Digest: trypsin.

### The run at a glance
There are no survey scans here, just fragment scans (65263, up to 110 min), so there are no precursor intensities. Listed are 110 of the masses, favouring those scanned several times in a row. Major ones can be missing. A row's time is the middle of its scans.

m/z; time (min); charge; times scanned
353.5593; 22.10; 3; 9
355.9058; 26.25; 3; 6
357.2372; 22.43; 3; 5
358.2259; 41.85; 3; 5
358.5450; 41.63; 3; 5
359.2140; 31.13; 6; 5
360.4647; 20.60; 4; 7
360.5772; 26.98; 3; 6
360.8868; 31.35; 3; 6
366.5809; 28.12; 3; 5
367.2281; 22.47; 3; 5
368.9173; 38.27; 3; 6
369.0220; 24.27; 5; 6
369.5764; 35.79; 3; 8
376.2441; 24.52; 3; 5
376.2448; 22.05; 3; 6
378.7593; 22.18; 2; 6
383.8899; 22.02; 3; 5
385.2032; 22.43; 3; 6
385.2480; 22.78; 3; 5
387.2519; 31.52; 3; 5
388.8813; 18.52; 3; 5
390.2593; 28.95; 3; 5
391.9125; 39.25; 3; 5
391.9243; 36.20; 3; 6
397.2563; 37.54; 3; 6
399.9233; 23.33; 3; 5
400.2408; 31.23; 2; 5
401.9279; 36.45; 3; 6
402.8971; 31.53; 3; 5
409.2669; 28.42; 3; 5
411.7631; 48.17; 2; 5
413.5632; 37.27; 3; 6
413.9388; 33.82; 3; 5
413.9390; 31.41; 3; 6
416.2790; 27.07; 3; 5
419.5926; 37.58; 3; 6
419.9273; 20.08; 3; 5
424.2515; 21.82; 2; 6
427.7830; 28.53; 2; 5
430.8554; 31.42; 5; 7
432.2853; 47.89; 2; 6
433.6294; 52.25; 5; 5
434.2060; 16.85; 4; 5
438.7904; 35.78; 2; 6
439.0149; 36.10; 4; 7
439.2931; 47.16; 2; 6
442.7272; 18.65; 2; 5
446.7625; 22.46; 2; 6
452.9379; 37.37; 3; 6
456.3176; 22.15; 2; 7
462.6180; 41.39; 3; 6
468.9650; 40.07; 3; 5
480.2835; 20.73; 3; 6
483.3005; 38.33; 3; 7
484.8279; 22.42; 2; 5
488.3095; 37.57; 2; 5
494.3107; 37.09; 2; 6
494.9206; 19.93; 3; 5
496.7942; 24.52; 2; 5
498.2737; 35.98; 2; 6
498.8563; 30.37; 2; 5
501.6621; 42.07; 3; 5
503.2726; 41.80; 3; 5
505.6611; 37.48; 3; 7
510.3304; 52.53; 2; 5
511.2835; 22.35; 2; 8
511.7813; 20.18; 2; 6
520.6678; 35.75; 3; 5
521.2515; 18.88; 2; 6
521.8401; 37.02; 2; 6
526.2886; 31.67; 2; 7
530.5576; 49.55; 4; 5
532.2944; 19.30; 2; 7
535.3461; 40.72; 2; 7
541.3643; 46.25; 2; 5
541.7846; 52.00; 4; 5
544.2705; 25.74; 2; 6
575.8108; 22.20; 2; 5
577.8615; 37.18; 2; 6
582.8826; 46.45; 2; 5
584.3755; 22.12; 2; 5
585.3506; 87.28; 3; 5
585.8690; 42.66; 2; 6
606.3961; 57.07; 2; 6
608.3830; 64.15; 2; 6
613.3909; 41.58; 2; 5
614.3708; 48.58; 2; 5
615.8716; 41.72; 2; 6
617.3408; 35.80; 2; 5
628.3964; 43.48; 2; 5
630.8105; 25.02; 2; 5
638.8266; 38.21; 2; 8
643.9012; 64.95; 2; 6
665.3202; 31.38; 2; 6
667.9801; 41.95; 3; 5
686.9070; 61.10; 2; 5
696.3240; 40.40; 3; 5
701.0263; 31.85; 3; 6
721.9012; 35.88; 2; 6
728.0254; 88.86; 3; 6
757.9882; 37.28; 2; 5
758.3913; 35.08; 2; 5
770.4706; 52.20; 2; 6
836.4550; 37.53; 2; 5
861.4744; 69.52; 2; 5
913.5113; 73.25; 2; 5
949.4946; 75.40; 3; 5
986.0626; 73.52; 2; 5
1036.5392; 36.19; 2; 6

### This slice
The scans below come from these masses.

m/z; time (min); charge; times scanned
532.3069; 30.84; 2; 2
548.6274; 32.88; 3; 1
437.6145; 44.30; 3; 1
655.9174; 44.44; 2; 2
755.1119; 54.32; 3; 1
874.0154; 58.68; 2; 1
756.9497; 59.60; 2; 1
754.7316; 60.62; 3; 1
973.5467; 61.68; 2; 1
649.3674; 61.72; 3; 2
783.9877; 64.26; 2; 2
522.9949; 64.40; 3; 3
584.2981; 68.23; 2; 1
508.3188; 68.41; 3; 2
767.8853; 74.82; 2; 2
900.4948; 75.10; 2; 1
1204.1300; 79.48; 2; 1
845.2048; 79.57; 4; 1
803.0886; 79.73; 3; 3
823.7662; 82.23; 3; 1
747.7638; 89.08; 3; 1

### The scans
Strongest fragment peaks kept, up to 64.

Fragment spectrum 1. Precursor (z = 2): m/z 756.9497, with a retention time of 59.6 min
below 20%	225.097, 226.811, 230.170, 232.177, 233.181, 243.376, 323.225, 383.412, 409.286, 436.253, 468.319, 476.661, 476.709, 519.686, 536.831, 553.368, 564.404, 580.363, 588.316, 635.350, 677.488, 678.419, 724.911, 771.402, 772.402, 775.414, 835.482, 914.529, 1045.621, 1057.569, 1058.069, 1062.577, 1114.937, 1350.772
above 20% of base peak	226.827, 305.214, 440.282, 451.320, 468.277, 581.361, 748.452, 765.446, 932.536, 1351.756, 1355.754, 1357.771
Assigned peaks:
451.320 → y1+
580.363 → y2+
748.452 → y4+
835.482 → y5+
932.536 → y6+
1045.621 → y7+
468.277 → b1+
581.361 → b2+
678.419 → b3+
765.446 → b4+
1062.577 → b7+
914.529 → y6-H2O+
440.282 → a1+
553.368 → a2+
305.214 → intact tag
Shortlist:
1. [+304.2071]-YLPSPAEK[+304.2071] - very strong, 99%

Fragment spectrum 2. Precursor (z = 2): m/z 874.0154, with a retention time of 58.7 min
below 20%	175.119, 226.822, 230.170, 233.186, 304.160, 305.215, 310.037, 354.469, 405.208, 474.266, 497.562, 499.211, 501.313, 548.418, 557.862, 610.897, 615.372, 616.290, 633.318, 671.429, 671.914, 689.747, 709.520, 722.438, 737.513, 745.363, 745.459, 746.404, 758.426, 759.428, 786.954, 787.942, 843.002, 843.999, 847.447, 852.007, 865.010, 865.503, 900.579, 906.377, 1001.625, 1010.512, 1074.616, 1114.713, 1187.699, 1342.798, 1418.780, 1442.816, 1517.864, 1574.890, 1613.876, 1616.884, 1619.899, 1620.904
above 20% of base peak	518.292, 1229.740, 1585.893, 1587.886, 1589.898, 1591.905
Assigned peaks:
175.119 → y1+
304.160 → y2+
405.208 → y3+
518.292 → y4+
633.318 → y5+
746.404 → y6+
847.447 → y7+
1010.512 → y8+
737.513 → b1+
900.579 → b2+
1001.625 → b3+
1114.713 → b4+
557.862 → b4++
1229.740 → b5+
615.372 → b5++
671.914 → b6++
722.438 → b7++
786.954 → b8++
616.290 → y5-NH3+
709.520 → a1+
865.010 → parent-H2O++
865.503 → parent-NH3++
305.215 → intact tag
Shortlist:
1. [+304.2071]-K[+304.2071]YTIDLTER - very strong, 99%

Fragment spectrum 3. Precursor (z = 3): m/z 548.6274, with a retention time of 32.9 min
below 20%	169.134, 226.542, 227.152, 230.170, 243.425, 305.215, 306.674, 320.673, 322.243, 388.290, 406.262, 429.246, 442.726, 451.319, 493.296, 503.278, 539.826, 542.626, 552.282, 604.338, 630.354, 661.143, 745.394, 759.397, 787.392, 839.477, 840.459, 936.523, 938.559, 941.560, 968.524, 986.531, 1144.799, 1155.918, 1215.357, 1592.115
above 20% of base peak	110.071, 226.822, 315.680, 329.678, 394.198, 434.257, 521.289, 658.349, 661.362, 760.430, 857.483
Assigned peaks:
604.338 → y5+
661.362 → y6+
760.430 → y7+
857.483 → y8+
429.246 → y8++
986.531 → y9+
434.257 → b1+
521.289 → b2+
658.349 → b3+
329.678 → b3++
787.392 → b4+
394.198 → b4++
442.726 → b5++
839.477 → y8-H2O+
840.459 → y8-NH3+
968.524 → y9-H2O+
503.278 → b2-H2O+
320.673 → b3-H2O++
406.262 → a1+
493.296 → a2+
630.354 → a3+
759.397 → a4+
542.626 → parent-H2O+++
110.071 → Imm-H
305.215 → intact tag
Shortlist:
1. [+304.2071]-ESHEPVGSQTLR - very strong, 99%

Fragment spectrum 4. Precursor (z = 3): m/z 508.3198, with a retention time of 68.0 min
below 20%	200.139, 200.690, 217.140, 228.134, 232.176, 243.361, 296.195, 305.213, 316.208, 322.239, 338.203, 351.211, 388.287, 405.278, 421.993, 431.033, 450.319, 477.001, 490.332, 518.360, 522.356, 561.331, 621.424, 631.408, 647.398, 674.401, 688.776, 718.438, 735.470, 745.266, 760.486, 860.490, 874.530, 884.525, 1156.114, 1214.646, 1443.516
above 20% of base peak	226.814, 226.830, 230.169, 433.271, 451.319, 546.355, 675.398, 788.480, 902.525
Assigned peaks:
451.319 → y1+
621.424 → y3+
735.470 → y4+
433.271 → b1+
546.355 → b2+
675.398 → b3+
788.480 → b4+
902.525 → b5+
490.332 → y2-H2O+
718.438 → y4-NH3+
405.278 → a1+
518.360 → a2+
647.398 → a3+
760.486 → a4+
874.530 → a5+
200.139 → int(LN-CO)
228.134 → int(LN)
305.213 → intact tag
Shortlist:
1. [+304.2071]-QIELNIGK[+304.2071] - very strong, 99%

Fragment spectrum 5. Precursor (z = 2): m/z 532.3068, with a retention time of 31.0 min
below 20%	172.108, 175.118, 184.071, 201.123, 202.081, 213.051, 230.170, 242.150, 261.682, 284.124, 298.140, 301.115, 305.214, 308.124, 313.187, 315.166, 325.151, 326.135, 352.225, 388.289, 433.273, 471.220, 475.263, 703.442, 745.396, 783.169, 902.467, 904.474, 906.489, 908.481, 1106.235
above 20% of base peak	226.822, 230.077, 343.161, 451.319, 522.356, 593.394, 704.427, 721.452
Assigned peaks:
451.319 → y1+
522.356 → y2+
593.394 → y3+
721.452 → y4+
230.077 → b2+
343.161 → b3+
471.220 → b4+
703.442 → y4-H2O+
704.427 → y4-NH3+
213.051 → b2-NH3+
325.151 → b3-H2O+
326.135 → b3-NH3+
202.081 → a2+
315.166 → a3+
242.150 → int(IQ)
313.187 → int(IQA)
305.214 → intact tag
Shortlist:
1. NDIQAAK[+304.2071] - very strong, 98%

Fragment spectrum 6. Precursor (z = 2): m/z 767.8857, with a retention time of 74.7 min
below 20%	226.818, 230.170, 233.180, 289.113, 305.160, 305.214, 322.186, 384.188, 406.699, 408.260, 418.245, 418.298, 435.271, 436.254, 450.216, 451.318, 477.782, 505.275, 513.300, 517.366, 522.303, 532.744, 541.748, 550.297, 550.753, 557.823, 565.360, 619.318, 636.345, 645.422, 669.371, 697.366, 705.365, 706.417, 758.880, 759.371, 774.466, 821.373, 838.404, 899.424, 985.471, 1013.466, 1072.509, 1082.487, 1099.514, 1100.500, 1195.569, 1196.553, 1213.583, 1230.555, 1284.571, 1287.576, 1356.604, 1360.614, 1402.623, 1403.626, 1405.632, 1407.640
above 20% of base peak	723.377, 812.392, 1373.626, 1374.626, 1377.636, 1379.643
Assigned peaks:
322.186 → y2+
435.271 → y3+
522.303 → y4+
636.345 → y5+
723.377 → y6+
838.404 → y7+
985.471 → y8+
1099.514 → y9+
436.254 → b1+
550.297 → b2+
697.366 → b3+
812.392 → b4+
899.424 → b5+
1013.466 → b6+
1100.500 → b7+
1213.583 → b8+
305.160 → y2-NH3+
418.245 → y3-NH3+
505.275 → y4-NH3+
619.318 → y5-NH3+
705.365 → y6-H2O+
821.373 → y7-NH3+
541.748 → y9-NH3++
1082.487 → b7-H2O+
1195.569 → b8-H2O+
1196.553 → b8-NH3+
408.260 → a1+
669.371 → a3+
1072.509 → a7+
758.880 → parent-H2O++
759.371 → parent-NH3++
289.113 → int(SNS)
305.214 → intact tag
Shortlist:
1. [+304.2071]-MNFDSNSLFR - very strong, 99%

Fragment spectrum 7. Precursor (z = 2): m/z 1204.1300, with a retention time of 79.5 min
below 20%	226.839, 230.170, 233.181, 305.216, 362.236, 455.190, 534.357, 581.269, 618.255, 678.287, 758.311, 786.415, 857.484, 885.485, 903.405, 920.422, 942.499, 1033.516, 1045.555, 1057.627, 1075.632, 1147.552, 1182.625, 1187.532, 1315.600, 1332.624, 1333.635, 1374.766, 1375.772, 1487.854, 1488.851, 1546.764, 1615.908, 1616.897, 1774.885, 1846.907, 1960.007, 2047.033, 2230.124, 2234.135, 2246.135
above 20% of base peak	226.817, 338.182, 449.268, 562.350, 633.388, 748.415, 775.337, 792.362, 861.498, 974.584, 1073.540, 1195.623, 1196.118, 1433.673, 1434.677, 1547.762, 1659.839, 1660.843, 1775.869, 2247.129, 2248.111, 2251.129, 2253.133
Assigned peaks:
338.182 → y2+
581.269 → y4+
792.362 → y6+
920.422 → y7+
1033.516 → y8+
1147.552 → y9+
1332.624 → y11+
1433.673 → y12+
1546.764 → y13+
1659.839 → y14+
1774.885 → y15+
362.236 → b1+
449.268 → b2+
562.350 → b3+
633.388 → b4+
748.415 → b5+
861.498 → b6+
974.584 → b7+
1075.632 → b8+
1374.766 → b11+
1487.854 → b12+
1615.908 → b13+
678.287 → y5-NH3+
775.337 → y6-NH3+
903.405 → y7-NH3+
1187.532 → y10-NH3+
1315.600 → y11-NH3+
1057.627 → b8-H2O+
534.357 → a3+
1195.623 → parent-NH3++
455.190 → int(PNNE)
618.255 → int(PNNEY)
305.216 → intact tag
1196.118 → parent-NH3++ M+1
1333.635 → y11+ M+1
1375.772 → b11+ M+1
1434.677 → y12+ M+1
1488.851 → b12+ M+1
1547.762 → y13+ M+1
1660.843 → y14+ M+1
Shortlist:
1. [+304.2071]-GSLADILTQGNLQPNNEYR - very strong, 99%

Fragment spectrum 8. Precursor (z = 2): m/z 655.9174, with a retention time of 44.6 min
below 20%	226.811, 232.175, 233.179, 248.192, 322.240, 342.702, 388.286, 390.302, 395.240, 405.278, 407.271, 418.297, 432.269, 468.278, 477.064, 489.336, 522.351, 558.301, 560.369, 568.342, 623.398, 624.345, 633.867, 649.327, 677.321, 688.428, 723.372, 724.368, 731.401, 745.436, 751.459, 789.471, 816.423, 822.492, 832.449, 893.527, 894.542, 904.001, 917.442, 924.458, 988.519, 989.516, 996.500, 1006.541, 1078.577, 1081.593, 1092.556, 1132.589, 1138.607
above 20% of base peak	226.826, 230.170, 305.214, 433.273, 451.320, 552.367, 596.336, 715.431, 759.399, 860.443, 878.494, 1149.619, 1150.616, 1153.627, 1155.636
Assigned peaks:
451.320 → y1+
522.351 → y2+
623.398 → y3+
751.459 → y4+
822.492 → y5+
893.527 → y6+
418.297 → b1+
489.336 → b2+
560.369 → b3+
688.428 → b4+
789.471 → b5+
390.302 → a1+
305.214 → intact tag
Shortlist:
1. [+304.2071]-IAAQTAK[+304.2071] - strong, 90%

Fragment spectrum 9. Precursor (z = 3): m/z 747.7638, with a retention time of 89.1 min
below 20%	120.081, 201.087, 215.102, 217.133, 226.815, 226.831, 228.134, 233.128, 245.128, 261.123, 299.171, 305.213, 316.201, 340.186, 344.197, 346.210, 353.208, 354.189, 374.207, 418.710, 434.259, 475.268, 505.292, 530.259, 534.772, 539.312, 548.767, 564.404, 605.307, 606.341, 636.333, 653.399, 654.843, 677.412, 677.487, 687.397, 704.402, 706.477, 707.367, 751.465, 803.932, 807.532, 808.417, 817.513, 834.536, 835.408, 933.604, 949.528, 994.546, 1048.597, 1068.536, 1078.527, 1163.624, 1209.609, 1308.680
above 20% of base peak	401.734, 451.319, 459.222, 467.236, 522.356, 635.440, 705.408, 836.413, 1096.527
Assigned peaks:
451.319 → y1+
522.356 → y2+
635.440 → y3+
706.477 → y4+
834.536 → y5+
933.604 → y6+
434.259 → b1+
505.292 → b2+
636.333 → b3+
707.367 → b4+
836.413 → b5+
1096.527 → b7+
1209.609 → b8+
1308.680 → b9+
817.513 → y5-NH3+
1078.527 → b7-H2O+
808.417 → a5+
1068.536 → a7+
299.171 → int(VQA)
374.207 → int(PYL)
305.213 → intact tag
Shortlist:
1. [+304.2071]-EAMAEPYLVVQALAK[+304.2071] - very strong, 99%

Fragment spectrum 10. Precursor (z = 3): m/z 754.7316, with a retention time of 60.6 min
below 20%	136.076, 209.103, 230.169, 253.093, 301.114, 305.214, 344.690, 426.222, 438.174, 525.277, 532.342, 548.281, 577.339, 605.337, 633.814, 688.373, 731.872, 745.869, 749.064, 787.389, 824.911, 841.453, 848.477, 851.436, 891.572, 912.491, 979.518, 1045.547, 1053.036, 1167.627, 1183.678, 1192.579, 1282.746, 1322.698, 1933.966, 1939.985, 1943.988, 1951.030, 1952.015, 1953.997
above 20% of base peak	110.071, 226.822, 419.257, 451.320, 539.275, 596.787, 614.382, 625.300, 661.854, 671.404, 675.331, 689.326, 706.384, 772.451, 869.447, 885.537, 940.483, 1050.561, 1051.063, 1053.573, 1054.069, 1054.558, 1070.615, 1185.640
Assigned peaks:
451.320 → y1+
614.382 → y2+
671.404 → y3+
772.451 → y4+
885.537 → y5+
1070.615 → y7+
1185.640 → y8+
1322.698 → y9+
661.854 → y9++
419.257 → b1+
605.337 → b2+
706.384 → b3+
869.447 → b4+
940.483 → b5+
539.275 → b6++
1192.579 → b7+
596.787 → b7++
625.300 → b8++
689.326 → b9++
745.869 → b10++
824.911 → b12++
1167.627 → y8-H2O+
688.373 → b3-H2O+
851.436 → b4-H2O+
787.389 → b11-H2O++
577.339 → a2+
841.453 → a4+
912.491 → a5+
209.103 → int(AH)
253.093 → int(HN[+0.9840])
301.114 → int(N[+0.9840]GQ)
438.174 → int(HN[+0.9840]GQ)
110.071 → Imm-H
136.076 → Imm-Y
305.214 → intact tag
Shortlist:
1. [+304.2071]-NWTYAHN[+0.9840]GQLTGYK[+304.2071] - very strong, 99%

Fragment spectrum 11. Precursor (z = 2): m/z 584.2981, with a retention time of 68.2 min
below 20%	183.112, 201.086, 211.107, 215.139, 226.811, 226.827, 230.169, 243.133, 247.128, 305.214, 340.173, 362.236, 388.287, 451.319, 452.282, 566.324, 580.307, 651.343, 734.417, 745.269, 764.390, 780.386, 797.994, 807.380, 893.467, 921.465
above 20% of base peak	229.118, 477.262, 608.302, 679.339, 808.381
Assigned peaks:
247.128 → y2+
362.236 → b1+
477.262 → b2+
608.302 → b3+
679.339 → b4+
808.381 → b5+
921.465 → b6+
229.118 → y2-H2O+
580.307 → a3+
651.343 → a4+
780.386 → a5+
893.467 → a6+
201.086 → int(AE)
215.139 → int(EI-CO)
243.133 → int(EI)
305.214 → intact tag
Shortlist:
1. [+304.2071]-GDMAEIEV - very strong, 99%

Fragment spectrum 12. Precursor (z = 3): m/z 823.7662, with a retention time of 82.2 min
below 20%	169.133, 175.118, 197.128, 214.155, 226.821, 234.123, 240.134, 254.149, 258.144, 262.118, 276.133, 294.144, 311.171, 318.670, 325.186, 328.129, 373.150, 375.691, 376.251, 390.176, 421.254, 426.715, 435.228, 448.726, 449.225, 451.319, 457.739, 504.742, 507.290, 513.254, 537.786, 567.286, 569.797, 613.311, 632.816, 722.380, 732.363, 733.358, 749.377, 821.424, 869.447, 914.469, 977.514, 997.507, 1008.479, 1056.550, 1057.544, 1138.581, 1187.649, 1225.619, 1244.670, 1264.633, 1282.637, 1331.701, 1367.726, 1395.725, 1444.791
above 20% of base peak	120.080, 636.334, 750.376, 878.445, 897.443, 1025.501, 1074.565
Assigned peaks:
175.118 → y1+
421.254 → y3+
821.424 → y7+
878.445 → y8+
977.514 → y9+
1074.565 → y10+
537.786 → y10++
1187.649 → y11+
1244.670 → y12+
1331.701 → y13+
1444.791 → y14+
376.251 → b1+
507.290 → b2+
636.334 → b3+
750.376 → b4+
897.443 → b5+
1025.501 → b6+
1138.581 → b7+
1225.619 → b8+
1282.637 → b9+
1395.725 → b10+
1056.550 → y10-H2O+
1057.544 → y10-NH3+
732.363 → b4-H2O+
1008.479 → b6-NH3+
1264.633 → b9-H2O+
722.380 → a4+
869.447 → a5+
997.507 → a6+
1367.726 → a10+
169.133 → int(PV-CO)
197.128 → int(PV)
234.123 → int(NF-CO)
240.134 → int(ISG-H2O)
254.149 → int(PVG)
258.144 → int(ISG)
262.118 → int(NF)
276.133 → int(FQ)
325.186 → int(PVGA)
390.176 → int(NFQ)
567.286 → int(PVGANQ)
120.080 → Imm-F
Shortlist:
1. [+304.2071]-AMENFQISGIPVGANQSFVR - strong, 95%

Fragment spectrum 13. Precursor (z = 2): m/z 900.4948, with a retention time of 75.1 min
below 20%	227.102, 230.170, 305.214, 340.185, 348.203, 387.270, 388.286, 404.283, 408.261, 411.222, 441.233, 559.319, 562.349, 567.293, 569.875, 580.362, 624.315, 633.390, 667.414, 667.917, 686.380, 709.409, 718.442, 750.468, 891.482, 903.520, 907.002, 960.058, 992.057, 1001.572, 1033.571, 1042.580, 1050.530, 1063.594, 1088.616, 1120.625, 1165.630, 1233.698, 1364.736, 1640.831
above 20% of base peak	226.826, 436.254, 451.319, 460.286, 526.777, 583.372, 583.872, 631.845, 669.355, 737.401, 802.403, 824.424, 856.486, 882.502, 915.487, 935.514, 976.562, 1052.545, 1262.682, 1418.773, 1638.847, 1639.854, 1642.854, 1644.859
Assigned peaks:
451.319 → y1+
580.362 → y2+
750.468 → y4+
976.562 → y6+
1063.594 → y7+
1233.698 → y9+
1364.736 → y10+
436.254 → b1+
567.293 → b2+
624.315 → b3+
737.401 → b4+
824.424 → b5+
1050.530 → b7+
562.349 → y2-H2O+
408.261 → a1+
709.409 → a4+
305.214 → intact tag
Shortlist:
1. [+304.2071]-MMGLSPEGLEK[+304.2071] - very strong, 99%
Another precursor seems to contribute: [+304.2071]-VTGATK[+304.2071]PATM[+15.9949]ETGLTVGVPLHINEGDVLR (4+), giving y3+ 387.270, y5+ 559.319, b4+ 633.390, y7+ 802.403, y8+ 915.487, y9+ 1052.545, y10+ 1165.630, y11+ 1262.682, y13+ 1418.773

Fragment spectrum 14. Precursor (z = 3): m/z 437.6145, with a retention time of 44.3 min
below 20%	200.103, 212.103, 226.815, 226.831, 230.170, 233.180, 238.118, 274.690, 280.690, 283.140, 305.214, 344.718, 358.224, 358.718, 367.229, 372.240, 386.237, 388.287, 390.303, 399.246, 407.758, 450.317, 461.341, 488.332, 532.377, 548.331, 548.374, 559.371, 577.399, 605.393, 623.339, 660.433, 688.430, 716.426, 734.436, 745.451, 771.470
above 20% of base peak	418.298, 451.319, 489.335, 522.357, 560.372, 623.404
The same neutral mass as scan 8, at another charge and at about the same time. The peaks in common include scan 8's b1+, b2+, b3+, b4+, y1+, y2+ and y3+.
Assigned peaks:
451.319 → y1+
522.357 → y2+
623.404 → y3+
418.298 → b1+
489.335 → b2+
560.372 → b3+
688.430 → b4+
605.393 → y3-H2O+
734.436 → y4-NH3+
367.229 → y4-H2O++
771.470 → b5-H2O+
390.303 → a1+
461.341 → a2+
532.377 → a3+
660.433 → a4+
200.103 → int(AQ)
305.214 → intact tag
Shortlist:
1. [+304.2071]-IAAQTAK[+304.2071] - very strong, 99%

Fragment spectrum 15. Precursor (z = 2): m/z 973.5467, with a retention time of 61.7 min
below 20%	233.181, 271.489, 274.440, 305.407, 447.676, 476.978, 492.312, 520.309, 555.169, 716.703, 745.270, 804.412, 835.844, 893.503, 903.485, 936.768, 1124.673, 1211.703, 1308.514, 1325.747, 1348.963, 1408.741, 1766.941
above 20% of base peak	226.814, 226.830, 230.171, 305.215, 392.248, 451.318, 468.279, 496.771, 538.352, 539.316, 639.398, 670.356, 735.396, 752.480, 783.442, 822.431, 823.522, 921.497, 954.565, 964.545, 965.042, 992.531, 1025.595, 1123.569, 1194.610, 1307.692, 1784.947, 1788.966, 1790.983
Assigned peaks:
451.318 → y1+
538.352 → y2+
639.398 → y3+
752.480 → y4+
823.522 → y5+
954.565 → y6+
1025.595 → y7+
1124.673 → y8+
1211.703 → y9+
1325.747 → y10+
392.248 → b1+
520.309 → b2+
735.396 → b4+
822.431 → b5+
921.497 → b6+
992.531 → b7+
1123.569 → b8+
1194.610 → b9+
1307.692 → b10+
1408.741 → b11+
804.412 → b5-H2O+
903.485 → b6-H2O+
492.312 → a2+
893.503 → a6+
964.545 → parent-H2O++
965.042 → parent-NH3++
305.215 → intact tag
Shortlist:
1. [+304.2071]-SQTNSVAMAITSK[+304.2071] - very strong, 99%

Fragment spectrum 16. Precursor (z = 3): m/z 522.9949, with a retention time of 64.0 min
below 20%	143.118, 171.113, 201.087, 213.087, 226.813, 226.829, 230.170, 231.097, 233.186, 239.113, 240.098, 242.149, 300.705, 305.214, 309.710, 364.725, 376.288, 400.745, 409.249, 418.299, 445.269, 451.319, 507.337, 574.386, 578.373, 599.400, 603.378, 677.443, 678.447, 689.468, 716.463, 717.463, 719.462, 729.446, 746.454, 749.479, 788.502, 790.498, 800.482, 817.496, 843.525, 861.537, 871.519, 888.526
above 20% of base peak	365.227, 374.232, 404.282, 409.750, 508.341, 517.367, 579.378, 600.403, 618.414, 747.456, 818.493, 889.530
Assigned peaks:
451.319 → y1+
508.341 → y2+
579.378 → y3+
678.447 → y4+
749.479 → y5+
404.282 → b1+
517.367 → b2+
618.414 → b3+
747.456 → b4+
818.493 → b5+
889.530 → b6+
600.403 → b3-H2O+
729.446 → b4-H2O+
800.482 → b5-H2O+
871.519 → b6-H2O+
376.288 → a1+
719.462 → a4+
790.498 → a5+
861.537 → a6+
143.118 → int(AV-CO)
171.113 → int(AV)
201.087 → int(EA)
213.087 → int(TE-H2O)
231.097 → int(TE)
242.149 → int(AAV)
305.214 → intact tag
Shortlist:
1. [+304.2071]-VLTEAAVAGK[+304.2071] - very strong, 99%

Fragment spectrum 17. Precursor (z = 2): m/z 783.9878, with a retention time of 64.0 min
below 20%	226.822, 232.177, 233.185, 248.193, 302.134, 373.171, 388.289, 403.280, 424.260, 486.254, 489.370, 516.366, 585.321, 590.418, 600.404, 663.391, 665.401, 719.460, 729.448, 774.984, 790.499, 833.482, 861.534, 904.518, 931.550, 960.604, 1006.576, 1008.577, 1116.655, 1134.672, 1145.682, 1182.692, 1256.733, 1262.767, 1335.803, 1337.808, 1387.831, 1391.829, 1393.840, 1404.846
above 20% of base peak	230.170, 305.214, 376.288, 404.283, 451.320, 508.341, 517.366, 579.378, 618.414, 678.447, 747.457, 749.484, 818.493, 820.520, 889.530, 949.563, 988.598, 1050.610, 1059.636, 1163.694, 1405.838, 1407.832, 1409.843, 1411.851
Same neutral mass as scan 16, in a different charge state and at about the same time. Recurring here: scan 16's b4+, b5+, b6+, y1+, y2+, y3+, y4+ and y5+.
Assigned peaks:
451.320 → y1+
508.341 → y2+
579.378 → y3+
678.447 → y4+
749.484 → y5+
820.520 → y6+
949.563 → y7+
1050.610 → y8+
1163.694 → y9+
404.283 → b1+
517.366 → b2+
618.414 → b3+
747.457 → b4+
818.493 → b5+
889.530 → b6+
988.598 → b7+
1059.636 → b8+
1116.655 → b9+
931.550 → y7-H2O+
1145.682 → y9-H2O+
600.404 → b3-H2O+
729.448 → b4-H2O+
376.288 → a1+
489.370 → a2+
590.418 → a3+
719.460 → a4+
790.499 → a5+
861.534 → a6+
960.604 → a7+
774.984 → parent-H2O++
302.134 → int(TEA)
373.171 → int(TEAA)
305.214 → intact tag
Shortlist:
1. [+304.2071]-VLTEAAVAGK[+304.2071] - very strong, 99%

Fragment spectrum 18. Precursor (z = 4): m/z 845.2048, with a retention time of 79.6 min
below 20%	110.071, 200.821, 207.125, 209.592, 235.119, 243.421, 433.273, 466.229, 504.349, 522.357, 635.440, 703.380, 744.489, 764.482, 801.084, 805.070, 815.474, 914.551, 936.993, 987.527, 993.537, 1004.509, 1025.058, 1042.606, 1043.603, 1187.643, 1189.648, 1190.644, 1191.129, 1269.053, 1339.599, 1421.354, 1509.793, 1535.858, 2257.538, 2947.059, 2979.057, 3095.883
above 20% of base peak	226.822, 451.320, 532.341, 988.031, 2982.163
Assigned peaks:
451.320 → y1+
522.357 → y2+
635.440 → y3+
764.482 → y4+
433.273 → b1+
532.341 → b2+
815.474 → b4+
914.551 → b5+
1042.606 → b6+
703.380 → b9++
504.349 → a2+
466.229 → int(PPVGD)
110.071 → Imm-H
Shortlist:
1. [+304.2071]-QVPWVQPHEPPVGDIHSGYWELAK[+304.2071] - weak, 60%
2. [+304.2071]-QVPWVQPHEPPVGDIHSGYWEIAK[+304.2071] - very weak, 30%

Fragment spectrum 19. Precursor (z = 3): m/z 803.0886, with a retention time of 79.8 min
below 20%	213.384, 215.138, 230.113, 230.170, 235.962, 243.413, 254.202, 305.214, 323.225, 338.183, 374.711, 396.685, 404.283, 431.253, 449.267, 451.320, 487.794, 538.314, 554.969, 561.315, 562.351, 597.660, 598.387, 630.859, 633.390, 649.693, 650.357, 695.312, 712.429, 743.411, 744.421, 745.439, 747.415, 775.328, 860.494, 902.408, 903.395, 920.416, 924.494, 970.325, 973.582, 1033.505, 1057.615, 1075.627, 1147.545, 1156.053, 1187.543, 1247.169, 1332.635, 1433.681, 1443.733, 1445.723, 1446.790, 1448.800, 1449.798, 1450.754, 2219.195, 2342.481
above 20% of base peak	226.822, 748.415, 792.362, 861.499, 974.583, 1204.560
The same neutral mass as scan 7, at another charge and at about the same time. The peaks in common include that scan's b8+, y2+, y6+, y7+, y8+, y9+, y11+ and y12+.
Assigned peaks:
338.183 → y2+
695.312 → y5+
792.362 → y6+
396.685 → y6++
920.416 → y7+
1033.505 → y8+
1147.545 → y9+
1204.560 → y10+
1332.635 → y11+
1433.681 → y12+
449.267 → b2+
562.351 → b3+
633.390 → b4+
748.415 → b5+
861.499 → b6+
974.583 → b7+
1075.627 → b8+
775.328 → y6-NH3+
902.408 → y7-H2O+
903.395 → y7-NH3+
1187.543 → y10-NH3+
431.253 → b2-H2O+
1057.615 → b8-H2O+
215.138 → int(LT)
230.113 → int(TQ)
305.214 → intact tag
Shortlist:
1. [+304.2071]-GSLADILTQGNLQPNNEYR - very strong, 99%

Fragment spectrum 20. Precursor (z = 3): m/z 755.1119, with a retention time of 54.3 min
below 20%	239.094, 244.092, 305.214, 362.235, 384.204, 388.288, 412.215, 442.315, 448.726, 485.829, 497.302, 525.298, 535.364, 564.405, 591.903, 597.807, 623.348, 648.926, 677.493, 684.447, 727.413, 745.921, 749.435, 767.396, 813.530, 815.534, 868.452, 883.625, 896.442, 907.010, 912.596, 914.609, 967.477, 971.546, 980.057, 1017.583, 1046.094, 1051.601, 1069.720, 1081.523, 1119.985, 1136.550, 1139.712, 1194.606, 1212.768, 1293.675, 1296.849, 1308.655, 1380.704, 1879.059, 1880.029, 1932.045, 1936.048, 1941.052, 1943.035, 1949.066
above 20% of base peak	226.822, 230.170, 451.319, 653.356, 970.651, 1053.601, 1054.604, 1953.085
Assigned peaks:
451.319 → y1+
883.625 → y2+
442.315 → y2++
970.651 → y3+
485.829 → y3++
1069.720 → y4+
535.364 → y4++
591.903 → y5++
1296.849 → y6+
648.926 → y6++
684.447 → y7++
362.235 → b1+
525.298 → b2+
653.356 → b3+
767.396 → b4+
896.442 → b5+
967.477 → b6+
1081.523 → b7+
1194.606 → b8+
1293.675 → b9+
1380.704 → b10+
907.010 → b11++
497.302 → a2+
868.452 → a5+
749.435 → parent-NH3+++
305.214 → intact tag
Shortlist:
1. [+304.2071]-GYQNEANLVSK[+304.2071]K[+304.2071] - very strong, 99%

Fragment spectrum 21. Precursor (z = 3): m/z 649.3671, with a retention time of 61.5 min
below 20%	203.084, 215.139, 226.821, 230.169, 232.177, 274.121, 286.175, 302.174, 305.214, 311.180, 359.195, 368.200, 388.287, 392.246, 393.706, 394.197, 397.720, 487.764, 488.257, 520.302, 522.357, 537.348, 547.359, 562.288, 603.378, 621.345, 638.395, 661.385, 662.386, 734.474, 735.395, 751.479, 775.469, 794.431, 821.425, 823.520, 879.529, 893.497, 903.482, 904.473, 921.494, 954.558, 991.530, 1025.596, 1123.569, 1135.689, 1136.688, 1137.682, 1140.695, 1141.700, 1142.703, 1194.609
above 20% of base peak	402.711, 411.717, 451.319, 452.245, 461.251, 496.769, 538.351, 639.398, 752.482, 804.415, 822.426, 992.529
The same neutral mass as scan 15, in a different charge state and at about the same time. Shared peaks include scan 15's b9+, y1+, y2+, y3+, y4+, y5+, y6+ and y7+.
Assigned peaks:
451.319 → y1+
538.351 → y2+
639.398 → y3+
752.482 → y4+
823.520 → y5+
954.558 → y6+
1025.596 → y7+
392.246 → b1+
520.302 → b2+
621.345 → b3+
735.395 → b4+
822.426 → b5+
921.494 → b6+
992.529 → b7+
1123.569 → b8+
1194.609 → b9+
734.474 → y4-H2O+
804.415 → b5-H2O+
903.482 → b6-H2O+
904.473 → b6-NH3+
794.431 → a5+
893.497 → a6+
203.084 → int(AM)
215.139 → int(IT)
274.121 → int(AMA)
286.175 → int(AIT)
305.214 → intact tag
Shortlist:
1. [+304.2071]-SQTNSVAMAITSK[+304.2071] - very strong, 99%

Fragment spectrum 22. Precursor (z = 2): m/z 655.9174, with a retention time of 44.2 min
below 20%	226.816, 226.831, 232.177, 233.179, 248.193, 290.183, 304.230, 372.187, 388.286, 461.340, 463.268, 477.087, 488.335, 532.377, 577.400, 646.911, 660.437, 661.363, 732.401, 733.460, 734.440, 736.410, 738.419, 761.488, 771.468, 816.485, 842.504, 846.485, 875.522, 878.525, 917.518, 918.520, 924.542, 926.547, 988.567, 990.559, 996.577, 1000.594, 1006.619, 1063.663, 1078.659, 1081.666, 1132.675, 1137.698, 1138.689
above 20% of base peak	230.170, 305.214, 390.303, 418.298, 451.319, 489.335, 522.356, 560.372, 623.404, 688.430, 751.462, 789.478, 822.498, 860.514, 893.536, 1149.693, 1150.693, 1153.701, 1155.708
The same precursor as scan 8 and at about the same time. Shared peaks include scan 8's b4+, b5+, y1+, y2+, y3+, y4+, y5+ and y6+.
Assigned peaks:
451.319 → y1+
522.356 → y2+
623.404 → y3+
751.462 → y4+
822.498 → y5+
893.536 → y6+
418.298 → b1+
489.335 → b2+
560.372 → b3+
688.430 → b4+
789.478 → b5+
860.514 → b6+
734.440 → y4-NH3+
875.522 → y6-H2O+
771.468 → b5-H2O+
842.504 → b6-H2O+
390.303 → a1+
461.340 → a2+
532.377 → a3+
660.437 → a4+
761.488 → a5+
646.911 → parent-H2O++
372.187 → int(AAQT)
305.214 → intact tag
Shortlist:
1. [+304.2071]-IAAQTAK[+304.2071] - very strong, 99%

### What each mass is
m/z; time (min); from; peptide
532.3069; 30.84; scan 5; NDIQAAK[+304.2071]
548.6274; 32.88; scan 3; [+304.2071]-ESHEPVGSQTLR
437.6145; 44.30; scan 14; [+304.2071]-IAAQTAK[+304.2071]
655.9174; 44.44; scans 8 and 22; [+304.2071]-IAAQTAK[+304.2071]
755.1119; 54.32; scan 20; [+304.2071]-GYQNEANLVSK[+304.2071]K[+304.2071]
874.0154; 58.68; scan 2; [+304.2071]-K[+304.2071]YTIDLTER
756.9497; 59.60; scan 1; [+304.2071]-YLPSPAEK[+304.2071]
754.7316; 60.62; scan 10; [+304.2071]-NWTYAHN[+0.9840]GQLTGYK[+304.2071]
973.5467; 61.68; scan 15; [+304.2071]-SQTNSVAMAITSK[+304.2071]
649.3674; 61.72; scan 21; [+304.2071]-SQTNSVAMAITSK[+304.2071]
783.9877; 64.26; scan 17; [+304.2071]-VLTEAAVAGK[+304.2071]
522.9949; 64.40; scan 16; [+304.2071]-VLTEAAVAGK[+304.2071]
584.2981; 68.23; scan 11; [+304.2071]-GDMAEIEV
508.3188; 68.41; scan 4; [+304.2071]-QIELNIGK[+304.2071]
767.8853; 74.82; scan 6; [+304.2071]-MNFDSNSLFR
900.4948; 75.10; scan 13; [+304.2071]-MMGLSPEGLEK[+304.2071]
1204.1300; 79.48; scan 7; [+304.2071]-GSLADILTQGNLQPNNEYR
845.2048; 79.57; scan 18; [+304.2071]-QVPWVQPHEPPVGDIHSGYWELAK[+304.2071] (I or L uncertain)
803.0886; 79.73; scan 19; [+304.2071]-GSLADILTQGNLQPNNEYR
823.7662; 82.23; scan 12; [+304.2071]-AMENFQISGIPVGANQSFVR
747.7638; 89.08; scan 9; [+304.2071]-EAMAEPYLVVQALAK[+304.2071]